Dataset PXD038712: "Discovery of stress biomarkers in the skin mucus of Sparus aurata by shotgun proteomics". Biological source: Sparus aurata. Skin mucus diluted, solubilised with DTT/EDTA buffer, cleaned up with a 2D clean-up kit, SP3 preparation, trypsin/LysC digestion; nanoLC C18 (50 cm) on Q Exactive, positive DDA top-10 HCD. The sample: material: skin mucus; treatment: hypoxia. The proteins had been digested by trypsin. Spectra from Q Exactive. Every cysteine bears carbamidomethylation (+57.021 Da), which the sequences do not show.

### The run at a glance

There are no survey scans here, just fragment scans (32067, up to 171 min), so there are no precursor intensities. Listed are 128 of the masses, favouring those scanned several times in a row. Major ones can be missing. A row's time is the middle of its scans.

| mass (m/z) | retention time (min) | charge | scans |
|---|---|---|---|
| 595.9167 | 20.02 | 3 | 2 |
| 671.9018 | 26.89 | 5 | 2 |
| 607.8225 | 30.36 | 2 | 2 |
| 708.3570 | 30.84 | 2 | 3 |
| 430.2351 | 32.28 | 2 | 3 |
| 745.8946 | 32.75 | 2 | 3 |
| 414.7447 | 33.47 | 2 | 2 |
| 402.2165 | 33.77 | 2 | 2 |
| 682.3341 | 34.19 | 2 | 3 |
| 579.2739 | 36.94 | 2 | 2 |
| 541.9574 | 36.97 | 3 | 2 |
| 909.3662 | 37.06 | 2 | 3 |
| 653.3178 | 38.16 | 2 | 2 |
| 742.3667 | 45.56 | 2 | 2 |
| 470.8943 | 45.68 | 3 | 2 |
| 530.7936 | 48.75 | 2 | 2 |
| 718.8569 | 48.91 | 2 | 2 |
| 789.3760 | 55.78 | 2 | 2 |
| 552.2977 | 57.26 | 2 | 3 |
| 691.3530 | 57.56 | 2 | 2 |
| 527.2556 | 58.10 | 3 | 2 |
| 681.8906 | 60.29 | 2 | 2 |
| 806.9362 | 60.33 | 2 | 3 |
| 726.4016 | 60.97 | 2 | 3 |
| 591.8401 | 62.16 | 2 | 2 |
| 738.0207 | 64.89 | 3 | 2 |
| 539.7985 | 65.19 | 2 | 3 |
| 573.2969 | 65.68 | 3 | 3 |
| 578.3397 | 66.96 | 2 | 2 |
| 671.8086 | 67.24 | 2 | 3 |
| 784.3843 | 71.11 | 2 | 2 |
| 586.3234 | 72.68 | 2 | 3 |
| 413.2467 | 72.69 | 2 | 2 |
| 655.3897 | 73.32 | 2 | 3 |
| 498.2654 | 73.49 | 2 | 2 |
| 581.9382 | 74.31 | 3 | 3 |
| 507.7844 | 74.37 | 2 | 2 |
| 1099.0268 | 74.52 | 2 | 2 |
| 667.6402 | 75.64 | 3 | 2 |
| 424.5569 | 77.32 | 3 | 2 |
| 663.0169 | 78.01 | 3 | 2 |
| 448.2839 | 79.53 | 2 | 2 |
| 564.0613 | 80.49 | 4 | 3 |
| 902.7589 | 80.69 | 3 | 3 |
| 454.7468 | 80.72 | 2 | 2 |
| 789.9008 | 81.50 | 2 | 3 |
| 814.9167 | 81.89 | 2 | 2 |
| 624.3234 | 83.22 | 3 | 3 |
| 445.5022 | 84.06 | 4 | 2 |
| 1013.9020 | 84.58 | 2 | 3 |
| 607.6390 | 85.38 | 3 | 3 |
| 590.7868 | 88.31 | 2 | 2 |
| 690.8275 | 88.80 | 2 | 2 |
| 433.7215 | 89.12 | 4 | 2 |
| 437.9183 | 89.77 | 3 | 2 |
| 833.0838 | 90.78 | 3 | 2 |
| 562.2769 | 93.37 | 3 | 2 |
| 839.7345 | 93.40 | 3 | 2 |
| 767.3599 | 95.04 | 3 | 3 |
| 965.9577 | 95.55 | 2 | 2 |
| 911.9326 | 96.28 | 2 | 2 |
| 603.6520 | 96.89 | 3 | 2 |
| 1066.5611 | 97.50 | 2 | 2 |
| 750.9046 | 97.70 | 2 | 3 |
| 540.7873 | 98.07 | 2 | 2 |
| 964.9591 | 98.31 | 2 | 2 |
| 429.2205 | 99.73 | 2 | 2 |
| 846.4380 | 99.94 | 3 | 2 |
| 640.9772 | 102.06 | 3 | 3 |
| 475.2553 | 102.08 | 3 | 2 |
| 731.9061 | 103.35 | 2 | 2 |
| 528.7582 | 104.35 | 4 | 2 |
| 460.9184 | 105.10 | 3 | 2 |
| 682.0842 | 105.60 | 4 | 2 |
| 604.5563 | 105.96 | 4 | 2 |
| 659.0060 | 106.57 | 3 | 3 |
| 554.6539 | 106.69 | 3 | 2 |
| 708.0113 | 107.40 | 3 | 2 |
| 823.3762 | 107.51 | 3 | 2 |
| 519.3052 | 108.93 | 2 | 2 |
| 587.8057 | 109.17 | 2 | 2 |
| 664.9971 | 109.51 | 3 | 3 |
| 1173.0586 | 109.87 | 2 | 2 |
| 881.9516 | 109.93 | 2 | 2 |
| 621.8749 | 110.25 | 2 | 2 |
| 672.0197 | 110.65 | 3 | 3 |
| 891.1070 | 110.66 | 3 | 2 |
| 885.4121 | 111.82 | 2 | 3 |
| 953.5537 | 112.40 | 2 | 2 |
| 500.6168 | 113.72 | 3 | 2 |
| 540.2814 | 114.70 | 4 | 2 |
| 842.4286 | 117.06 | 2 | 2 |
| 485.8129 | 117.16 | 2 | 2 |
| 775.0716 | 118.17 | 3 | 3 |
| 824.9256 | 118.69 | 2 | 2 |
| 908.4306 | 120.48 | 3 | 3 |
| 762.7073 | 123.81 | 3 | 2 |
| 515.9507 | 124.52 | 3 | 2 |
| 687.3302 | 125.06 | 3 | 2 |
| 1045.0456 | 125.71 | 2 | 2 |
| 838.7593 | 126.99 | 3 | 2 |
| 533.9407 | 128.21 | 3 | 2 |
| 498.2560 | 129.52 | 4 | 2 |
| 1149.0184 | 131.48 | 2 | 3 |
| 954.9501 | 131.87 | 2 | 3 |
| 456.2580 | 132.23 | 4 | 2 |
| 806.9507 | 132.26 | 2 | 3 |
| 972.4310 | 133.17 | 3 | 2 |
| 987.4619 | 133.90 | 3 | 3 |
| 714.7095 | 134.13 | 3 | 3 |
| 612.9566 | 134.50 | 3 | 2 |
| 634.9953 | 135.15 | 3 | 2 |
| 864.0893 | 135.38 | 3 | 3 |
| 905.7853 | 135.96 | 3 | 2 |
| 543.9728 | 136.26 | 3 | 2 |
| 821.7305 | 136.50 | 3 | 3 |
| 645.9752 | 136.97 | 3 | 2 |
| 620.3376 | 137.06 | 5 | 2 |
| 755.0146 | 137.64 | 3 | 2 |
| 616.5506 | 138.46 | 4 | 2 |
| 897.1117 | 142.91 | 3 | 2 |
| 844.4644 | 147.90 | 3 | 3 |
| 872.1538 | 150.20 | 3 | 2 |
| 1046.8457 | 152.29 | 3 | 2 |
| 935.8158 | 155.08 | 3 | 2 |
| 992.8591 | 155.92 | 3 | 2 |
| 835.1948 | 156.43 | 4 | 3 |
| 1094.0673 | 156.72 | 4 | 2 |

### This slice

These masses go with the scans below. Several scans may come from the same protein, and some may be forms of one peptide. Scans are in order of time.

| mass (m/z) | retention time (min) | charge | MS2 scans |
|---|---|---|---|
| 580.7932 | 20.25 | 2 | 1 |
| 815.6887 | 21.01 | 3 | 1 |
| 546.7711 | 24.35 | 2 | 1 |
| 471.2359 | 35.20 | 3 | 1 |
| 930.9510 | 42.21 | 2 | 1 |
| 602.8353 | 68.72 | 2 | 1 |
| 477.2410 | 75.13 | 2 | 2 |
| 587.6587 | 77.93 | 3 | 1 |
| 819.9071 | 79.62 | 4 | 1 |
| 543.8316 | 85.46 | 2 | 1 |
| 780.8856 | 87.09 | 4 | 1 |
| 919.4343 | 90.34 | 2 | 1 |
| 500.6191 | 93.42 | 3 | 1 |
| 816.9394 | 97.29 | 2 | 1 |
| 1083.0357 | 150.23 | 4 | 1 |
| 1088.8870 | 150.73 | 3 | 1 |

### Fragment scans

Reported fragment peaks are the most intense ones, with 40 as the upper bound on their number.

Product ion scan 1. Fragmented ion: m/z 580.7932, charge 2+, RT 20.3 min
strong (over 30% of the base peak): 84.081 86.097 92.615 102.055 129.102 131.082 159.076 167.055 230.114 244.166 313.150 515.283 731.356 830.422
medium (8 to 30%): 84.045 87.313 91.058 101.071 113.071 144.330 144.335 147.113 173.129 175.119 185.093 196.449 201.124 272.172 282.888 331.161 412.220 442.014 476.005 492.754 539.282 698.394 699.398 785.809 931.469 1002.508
What each peak is: 147.113 (y1), 244.166 (y2), 515.283 (y5), 731.356 (y7), 830.422 (y8), 931.469 (y9), 1002.508 (y10), 159.076 (b2), 230.114 (b3), 331.161 (b4), 129.102 (y1-18), 492.754 (y10-18^2), 313.150 (b4-18), 412.220 (b5-18), 131.082 (a2), 173.129 (internal TV-28), 185.093 (internal PS), 201.124 (internal TV), 84.045 (immonium E-18), 84.081 (immonium K-17), 102.055 (immonium E)
Ranking:
1) SAATVSEPSSPK - secure, 99%
Source protein: Leucine zipper protein 1 (LUZP1, A0A671VAZ9)

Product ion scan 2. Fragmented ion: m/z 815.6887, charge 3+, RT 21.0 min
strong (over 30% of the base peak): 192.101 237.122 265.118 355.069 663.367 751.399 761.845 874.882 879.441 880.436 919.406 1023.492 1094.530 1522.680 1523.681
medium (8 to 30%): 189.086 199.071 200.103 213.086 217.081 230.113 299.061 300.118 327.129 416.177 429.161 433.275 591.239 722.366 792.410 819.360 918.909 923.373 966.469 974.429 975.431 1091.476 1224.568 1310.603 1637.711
What each peak is: 433.275 (y4), 663.367 (y6), 792.410 (y7), 879.441 (y8), 966.469 (y9), 1023.492 (y10), 1094.530 (y11), 1310.603 (y13), 1522.680 (y15), 761.845 (y15^2), 1637.711 (y16), 819.360 (y16^2), 918.909 (y18^2), 265.118 (b2), 923.373 (b8), 874.882 (y17-17^2), 974.429 (y19-17^2), 591.239 (b5-18), 237.122 (a2), 189.086 (internal TD-28), 199.071 (internal TD-18), 200.103 (internal QA), 213.086 (internal DP), 217.081 (internal TD), 230.113 (internal TQ), 300.118 (internal PDS), 416.177 (internal DTQA), 429.161 (internal PDSE), 919.406 (y18^2 13C), 1523.681 (y15 13C)
Ranking:
1) YTDTQAQDPDSEAGSSETEASKK - secure, 99%
Source protein: P2X purinoceptor (P2RX1, A0A671TT77)

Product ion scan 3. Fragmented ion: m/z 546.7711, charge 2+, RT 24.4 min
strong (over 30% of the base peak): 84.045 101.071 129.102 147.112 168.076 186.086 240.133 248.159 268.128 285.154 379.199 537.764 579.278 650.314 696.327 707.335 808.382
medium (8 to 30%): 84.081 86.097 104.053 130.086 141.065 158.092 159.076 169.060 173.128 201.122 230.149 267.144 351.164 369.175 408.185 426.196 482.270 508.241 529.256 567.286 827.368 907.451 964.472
What each peak is: 147.112 (y1), 248.159 (y2), 379.199 (y3), 508.241 (y4), 579.278 (y5), 650.314 (y6), 707.335 (y7), 808.382 (y8), 907.451 (y9), 964.472 (y10), 186.086 (b2), 285.154 (b3), 129.102 (y1-18), 130.086 (y1-17), 230.149 (y2-18), 168.076 (b2-18), 169.060 (b2-17), 267.144 (b3-18), 268.128 (b3-17), 369.175 (b4-17), 426.196 (b5-17), 567.286 (b7-18), 696.327 (b8-18), 827.368 (b9-18), 101.071 (a1), 158.092 (a2), 537.764 (prec-18^2), 141.065 (internal TG-18), 159.076 (internal TG), 173.128 (internal VT-28), 201.122 (internal VT), 84.045 (immonium E-18), 84.081 (immonium K-17), 104.053 (immonium M)
Ranking:
1) QGVTGAAEMTK - secure, 99%
Source protein: Alpha-synuclein-like (LOC115593266, A0A671VE22)

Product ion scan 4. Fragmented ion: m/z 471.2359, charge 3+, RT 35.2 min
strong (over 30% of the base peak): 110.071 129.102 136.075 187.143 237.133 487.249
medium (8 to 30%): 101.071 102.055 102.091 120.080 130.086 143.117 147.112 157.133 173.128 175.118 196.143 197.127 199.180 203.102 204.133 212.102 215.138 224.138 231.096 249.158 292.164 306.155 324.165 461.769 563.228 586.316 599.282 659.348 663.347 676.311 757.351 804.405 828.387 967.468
What each peak is: 147.112 (y1), 204.133 (y2), 563.228 (y5), 676.311 (y6), 804.405 (y7), 967.468 (y8), 599.282 (y10^2), 215.138 (b2), 129.102 (y1-18), 130.086 (y1-17), 197.127 (b2-18), 187.143 (a2), 102.055 (immonium E), 136.075 (immonium Y)
Ranking:
1) TITEYKIDDEGK - secure, 99%
Source protein: Eukaryotic translation initiation factor 3 subunit G (EIF3G, A0A671WZM3)

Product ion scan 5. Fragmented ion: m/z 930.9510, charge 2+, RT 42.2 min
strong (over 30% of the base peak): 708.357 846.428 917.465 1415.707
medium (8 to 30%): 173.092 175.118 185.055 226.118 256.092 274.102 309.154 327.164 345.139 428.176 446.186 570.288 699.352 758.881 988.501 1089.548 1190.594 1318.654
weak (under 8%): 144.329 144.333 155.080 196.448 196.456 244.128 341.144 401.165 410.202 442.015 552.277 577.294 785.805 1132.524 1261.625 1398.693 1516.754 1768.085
What each peak is: 175.118 (y1), 577.294 (y5), 846.428 (y8), 917.465 (y9), 988.501 (y10), 1089.548 (y11), 1190.594 (y12), 1261.625 (y13), 1318.654 (y14), 1415.707 (y15), 708.357 (y15^2), 1516.754 (y16), 758.881 (y16^2), 274.102 (b3), 345.139 (b4), 446.186 (b5), 699.352 (y15-18^2), 185.055 (b2-18), 256.092 (b3-18), 428.176 (b5-18), 155.080 (internal PG), 173.092 (internal AT), 226.118 (internal PGA), 244.128 (internal AAT), 327.164 (internal ATPG)
Ranking:
1) DSAATPGATTAAPTATVSDR - secure, 99%
Source protein: Ataxin-2-like protein (LOC115571262, A0A671YLL6)

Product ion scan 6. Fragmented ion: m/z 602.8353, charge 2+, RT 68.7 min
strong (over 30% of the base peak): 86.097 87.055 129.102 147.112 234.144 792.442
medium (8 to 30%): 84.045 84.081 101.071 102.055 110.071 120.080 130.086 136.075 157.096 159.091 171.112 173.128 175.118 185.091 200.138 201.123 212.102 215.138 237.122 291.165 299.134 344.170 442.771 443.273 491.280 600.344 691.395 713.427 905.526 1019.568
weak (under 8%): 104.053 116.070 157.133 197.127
What each peak is: 147.112 (y1), 234.144 (y2), 291.165 (y3), 491.280 (y5), 691.395 (y7), 792.442 (y8), 905.526 (y9), 1019.568 (y10), 185.091 (b2), 299.134 (b3), 129.102 (y1-18), 130.086 (y1-17), 157.096 (a2), 171.112 (internal LG), 173.128 (internal SI-28), 197.127 (internal LT-18), 201.123 (internal SI), 212.102 (internal PN), 215.138 (internal LT), 84.081 (immonium K-17), 86.097 (immonium L/I), 87.055 (immonium N)
Ranking:
1) SPNLTSISLGSK with an M+1 precursor - probable, 90%
Source protein: Crystallin beta-gamma domain containing 1a (crybg1a, A0A671W128)

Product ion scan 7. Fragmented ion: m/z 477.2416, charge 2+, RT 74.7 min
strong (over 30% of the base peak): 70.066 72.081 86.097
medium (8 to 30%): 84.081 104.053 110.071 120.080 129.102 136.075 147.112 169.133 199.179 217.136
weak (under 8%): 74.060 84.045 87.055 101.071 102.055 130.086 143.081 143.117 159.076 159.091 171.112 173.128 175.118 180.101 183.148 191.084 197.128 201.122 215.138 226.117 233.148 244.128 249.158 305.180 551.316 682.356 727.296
What each peak is: 147.112 (y1), 305.180 (y3), 551.316 (y5), 682.356 (y6), 129.102 (y1-18), 130.086 (y1-17), 244.128 (a3), 72.081 (immonium V), 74.060 (immonium T), 84.081 (immonium K-17), 104.053 (immonium M), 120.080 (immonium F)
Ranking:
1) DGVMFVGTK - secure, 99%
Source protein: Alpha-synuclein-like (LOC115593266, A0A671VE22)

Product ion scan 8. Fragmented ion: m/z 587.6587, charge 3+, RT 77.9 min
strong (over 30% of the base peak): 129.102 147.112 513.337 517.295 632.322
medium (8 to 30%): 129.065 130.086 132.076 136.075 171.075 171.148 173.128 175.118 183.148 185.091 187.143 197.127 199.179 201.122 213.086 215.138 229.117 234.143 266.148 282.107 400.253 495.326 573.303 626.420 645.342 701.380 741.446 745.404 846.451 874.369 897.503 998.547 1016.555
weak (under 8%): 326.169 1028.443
What each peak is: 147.112 (y1), 234.143 (y2), 517.295 (y5), 632.322 (y6), 745.404 (y7), 846.451 (y8), 400.253 (b4), 513.337 (b5), 626.420 (b6), 741.446 (b7), 1016.555 (b10), 129.102 (y1-18), 130.086 (y1-17), 495.326 (b5-18), 897.503 (b9-18), 998.547 (b10-18), 185.091 (internal PS), 187.143 (internal TL-28), 197.127 (internal TL-18), 201.122 (internal ID-28), 213.086 (internal DP), 215.138 (internal TL), 229.117 (internal ID), 326.169 (internal IDP)
Ranking:
1) KGTLLIDSSTIDPSVSK - secure, 99%
Source protein: 3-hydroxyisobutyrate dehydrogenase (hibadha, A0A671Y5D6)

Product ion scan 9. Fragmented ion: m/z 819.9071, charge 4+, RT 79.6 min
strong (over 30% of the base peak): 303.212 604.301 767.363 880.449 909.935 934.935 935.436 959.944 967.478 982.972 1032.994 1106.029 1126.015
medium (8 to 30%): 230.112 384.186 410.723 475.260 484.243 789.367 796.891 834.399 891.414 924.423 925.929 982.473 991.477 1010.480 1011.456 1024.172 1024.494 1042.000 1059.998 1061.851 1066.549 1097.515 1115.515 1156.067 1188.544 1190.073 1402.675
What each peak is: 303.212 (y2), 475.260 (y4), 604.301 (y5), 767.363 (y6), 384.186 (y6^2), 880.449 (y7), 967.478 (y8), 484.243 (y8^2), 1066.549 (y9), 1188.544 (b11), 1402.675 (b13), 834.399 (b15^2), 891.414 (b16^2), 934.935 (b17^2), 991.477 (b18^2), 1042.000 (b19^2), 1106.029 (b20^2), 796.891 (y14-17^2), 925.929 (b17-18^2), 982.473 (b18-18^2), 982.972 (b18-17^2), 1032.994 (b19-18^2), 1097.515 (b20-17^2), 1190.073 (b22-18^2), 230.112 (internal TQ), 935.436 (b17^2 13C)
Ranking:
1) ATTEDRNTALDTLHQNSITQVSIYEGDKR - secure, 99%
Source protein: Actin-related protein 2/3 complex subunit (ARPC1B, A0A671U359)

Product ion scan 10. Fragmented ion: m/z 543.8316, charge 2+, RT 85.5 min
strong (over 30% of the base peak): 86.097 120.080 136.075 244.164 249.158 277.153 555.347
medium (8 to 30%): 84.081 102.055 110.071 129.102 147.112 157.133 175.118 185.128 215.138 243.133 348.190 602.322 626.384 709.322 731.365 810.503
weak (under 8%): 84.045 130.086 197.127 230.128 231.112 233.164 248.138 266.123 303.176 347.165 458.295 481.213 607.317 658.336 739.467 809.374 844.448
What each peak is: 147.112 (y1), 458.295 (y4), 555.347 (y5), 626.384 (y6), 739.467 (y7), 810.503 (y8), 277.153 (b2), 348.190 (b3), 129.102 (y1-18), 130.086 (y1-17), 249.158 (a2), 157.133 (internal LA-28), 185.128 (internal LA), 197.127 (internal TI-18), 215.138 (internal TI), 84.081 (immonium K-17), 86.097 (immonium L/I), 136.075 (immonium Y)
Ranking:
1) YLAIAPPTIK - secure, 99%
Source protein: DNA damage-binding protein 1 (DDB1, A0A671TT62)

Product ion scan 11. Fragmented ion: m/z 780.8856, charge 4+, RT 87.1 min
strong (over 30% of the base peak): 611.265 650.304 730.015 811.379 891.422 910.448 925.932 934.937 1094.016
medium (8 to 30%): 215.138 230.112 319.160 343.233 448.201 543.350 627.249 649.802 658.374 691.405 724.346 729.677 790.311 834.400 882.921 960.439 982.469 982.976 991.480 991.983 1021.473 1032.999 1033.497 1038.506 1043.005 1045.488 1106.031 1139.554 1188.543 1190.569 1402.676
Compared with scan 9, the neutral mass is about 156.09 Da lighter. Recurring here: scan 9's b11, b13, b15^2, b16^2, b17^2, b18^2 and b20^2. Moved by the same mass: scan 9's y6 to 611.265 (y5 here), y7 to 724.346 (y6 here), y8 to 811.379 (y7 here), y9 to 910.448 (y8 here).
What each peak is: 319.160 (y3), 448.201 (y4), 611.265 (y5), 724.346 (y6), 811.379 (y7), 910.448 (y8), 1038.506 (y9), 1139.554 (y10), 960.439 (b9), 1188.543 (b11), 1402.676 (b13), 834.400 (b15^2), 891.422 (b16^2), 934.937 (b17^2), 991.480 (b18^2), 1106.031 (b20^2), 1021.473 (y9-17), 925.932 (b17-18^2), 982.469 (b18-18^2), 1032.999 (b19-18^2), 1033.497 (b19-17^2), 1190.569 (b22-17^2), 215.138 (internal TL), 230.112 (internal TQ), 982.976 (b18-18^2 13C), 991.983 (b18^2 13C)
Ranking:
1) ATTEDRNTALDTLHQNSITQVSIYEGDK - secure, 99%
Source protein: Actin-related protein 2/3 complex subunit (ARPC1B, A0A671U359)

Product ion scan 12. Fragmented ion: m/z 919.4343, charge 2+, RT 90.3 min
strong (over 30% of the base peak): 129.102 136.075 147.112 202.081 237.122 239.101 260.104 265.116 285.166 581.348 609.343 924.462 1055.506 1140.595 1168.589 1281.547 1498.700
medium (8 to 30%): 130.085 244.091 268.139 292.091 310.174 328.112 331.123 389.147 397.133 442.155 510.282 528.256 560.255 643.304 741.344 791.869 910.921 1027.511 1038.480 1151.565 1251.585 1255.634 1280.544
What each peak is: 147.112 (y1), 1251.585 (y12), 260.104 (b2), 389.147 (b3), 129.102 (y1-18), 130.085 (y1-17), 910.921 (prec-17^2)
Ranking:
1) MQEVVSTLQIDDGSGMK - probable, 90%
Source protein: DNA damage-binding protein 1 (DDB1, A0A671TT62)

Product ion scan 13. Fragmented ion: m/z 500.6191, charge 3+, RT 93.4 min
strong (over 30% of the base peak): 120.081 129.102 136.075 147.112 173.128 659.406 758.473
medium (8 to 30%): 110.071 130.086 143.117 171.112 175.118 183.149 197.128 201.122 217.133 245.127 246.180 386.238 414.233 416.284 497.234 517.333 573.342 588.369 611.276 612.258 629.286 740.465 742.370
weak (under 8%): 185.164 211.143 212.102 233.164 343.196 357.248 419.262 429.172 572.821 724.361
What each peak is: 147.112 (y1), 246.180 (y2), 416.284 (y4), 517.333 (y5), 588.369 (y6), 659.406 (y7), 758.473 (y8), 201.122 (b2), 629.286 (b7), 742.370 (b8), 129.102 (y1-18), 130.086 (y1-17), 740.465 (y8-18), 497.234 (b6-18), 611.276 (b7-18), 612.258 (b7-17), 724.361 (b8-18), 173.128 (a2), 143.117 (internal VA-28), 171.112 (internal VA), 343.196 (internal VAAT)
Ranking:
1) TVEGAGNIVAATGLVK - secure, 99%
Source protein: Alpha-synuclein-like (LOC115593266, A0A671VE22)

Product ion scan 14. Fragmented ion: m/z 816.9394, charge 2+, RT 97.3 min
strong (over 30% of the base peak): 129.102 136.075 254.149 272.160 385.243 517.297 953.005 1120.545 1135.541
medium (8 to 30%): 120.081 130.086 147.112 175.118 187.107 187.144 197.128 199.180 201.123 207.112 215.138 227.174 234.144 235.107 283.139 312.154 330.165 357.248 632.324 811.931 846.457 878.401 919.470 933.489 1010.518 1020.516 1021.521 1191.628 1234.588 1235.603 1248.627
Relative to scan 8, the neutral mass is about 128.09 Da lighter. Shared peaks include that scan's y1, y2, y5, y6 and y8. Moved by the same mass: that scan's b4 to 272.160 (b3 here), b5 to 385.243 (b4 here).
What each peak is: 147.112 (y1), 234.144 (y2), 517.297 (y5), 632.324 (y6), 846.457 (y8), 933.489 (y9), 1020.516 (y10), 1135.541 (y11), 1248.627 (y12), 272.160 (b3), 385.243 (b4), 129.102 (y1-18), 130.086 (y1-17), 254.149 (b3-18), 357.248 (a4), 187.107 (internal SV), 187.144 (internal TL-28), 197.128 (internal TL-18), 199.180 (internal LL-28), 215.138 (internal TL), 227.174 (internal LL), 312.154 (internal TID-18), 330.165 (internal TID)
Ranking:
1) GTLLIDSSTIDPSVSK - secure, 99%
Source protein: 3-hydroxyisobutyrate dehydrogenase (hibadha, A0A671Y5D6)

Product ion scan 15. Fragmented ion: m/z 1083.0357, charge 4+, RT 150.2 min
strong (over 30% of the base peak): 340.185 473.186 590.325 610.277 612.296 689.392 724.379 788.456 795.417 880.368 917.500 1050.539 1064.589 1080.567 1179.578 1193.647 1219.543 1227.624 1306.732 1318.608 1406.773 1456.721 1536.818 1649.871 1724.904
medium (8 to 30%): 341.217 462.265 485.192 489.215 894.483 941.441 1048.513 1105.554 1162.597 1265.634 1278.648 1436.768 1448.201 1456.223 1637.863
What each peak is: no assignments
Ranking: no reliable match

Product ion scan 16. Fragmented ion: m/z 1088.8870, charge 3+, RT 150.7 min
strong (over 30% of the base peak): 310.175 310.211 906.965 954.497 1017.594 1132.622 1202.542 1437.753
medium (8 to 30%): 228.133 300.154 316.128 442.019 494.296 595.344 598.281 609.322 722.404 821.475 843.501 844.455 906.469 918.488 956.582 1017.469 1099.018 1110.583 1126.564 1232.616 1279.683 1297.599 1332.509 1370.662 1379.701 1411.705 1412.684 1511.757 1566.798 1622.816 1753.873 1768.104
What each peak is: no assignments
Ranking: unassigned

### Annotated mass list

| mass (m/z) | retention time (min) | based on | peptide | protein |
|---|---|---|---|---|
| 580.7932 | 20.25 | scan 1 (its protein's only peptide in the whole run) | SAATVSEPSSPK | LUZP1 (rests on one peptide) |
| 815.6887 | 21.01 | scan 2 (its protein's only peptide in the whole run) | YTDTQAQDPDSEAGSSETEASKK | P2RX1 (rests on one peptide) |
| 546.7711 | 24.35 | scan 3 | QGVTGAAEMTK | Alpha-synuclein-like (A0A671VE22) |
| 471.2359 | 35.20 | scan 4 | TITEYKIDDEGK | EIF3G |
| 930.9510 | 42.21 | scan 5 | DSAATPGATTAAPTATVSDR | Ataxin-2-like protein (A0A671YLL6) |
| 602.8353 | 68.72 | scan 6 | SPNLTSISLGSK with an M+1 precursor | crybg1a |
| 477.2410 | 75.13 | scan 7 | DGVMFVGTK | Alpha-synuclein-like (A0A671VE22) |
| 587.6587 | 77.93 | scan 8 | KGTLLIDSSTIDPSVSK | hibadha |
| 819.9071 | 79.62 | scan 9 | ATTEDRNTALDTLHQNSITQVSIYEGDKR | ARPC1B |
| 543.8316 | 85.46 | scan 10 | YLAIAPPTIK | DDB1 |
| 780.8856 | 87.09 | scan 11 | ATTEDRNTALDTLHQNSITQVSIYEGDK | ARPC1B |
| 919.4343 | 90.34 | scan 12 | MQEVVSTLQIDDGSGMK | DDB1 |
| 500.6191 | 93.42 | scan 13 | TVEGAGNIVAATGLVK | Alpha-synuclein-like (A0A671VE22) |
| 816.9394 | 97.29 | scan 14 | GTLLIDSSTIDPSVSK | hibadha |
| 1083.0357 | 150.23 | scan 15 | no label | - |
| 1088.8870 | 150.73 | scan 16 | no label | - |

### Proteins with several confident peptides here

- Scans 3, 7 and 13: 3 peptides of Alpha-synuclein-like (LOC115593266, A0A671VE22). These scans cover residues 24-43 and 77-92 of its 127 residues.
- Scans 8 and 14: 2 peptides of 3-hydroxyisobutyrate dehydrogenase (hibadha, A0A671Y5D6). These scans cover residues 118-134 of its 329 residues.
- Scans 9 and 11: 2 peptides of Actin-related protein 2/3 complex subunit (ARPC1B, A0A671U359). These scans cover residues 310-338 of its 370 residues.
- Scans 10 and 12: 2 peptides of DNA damage-binding protein 1 (DDB1, A0A671TT62). These scans cover residues 245-254 and 1105-1121 of its 1140 residues.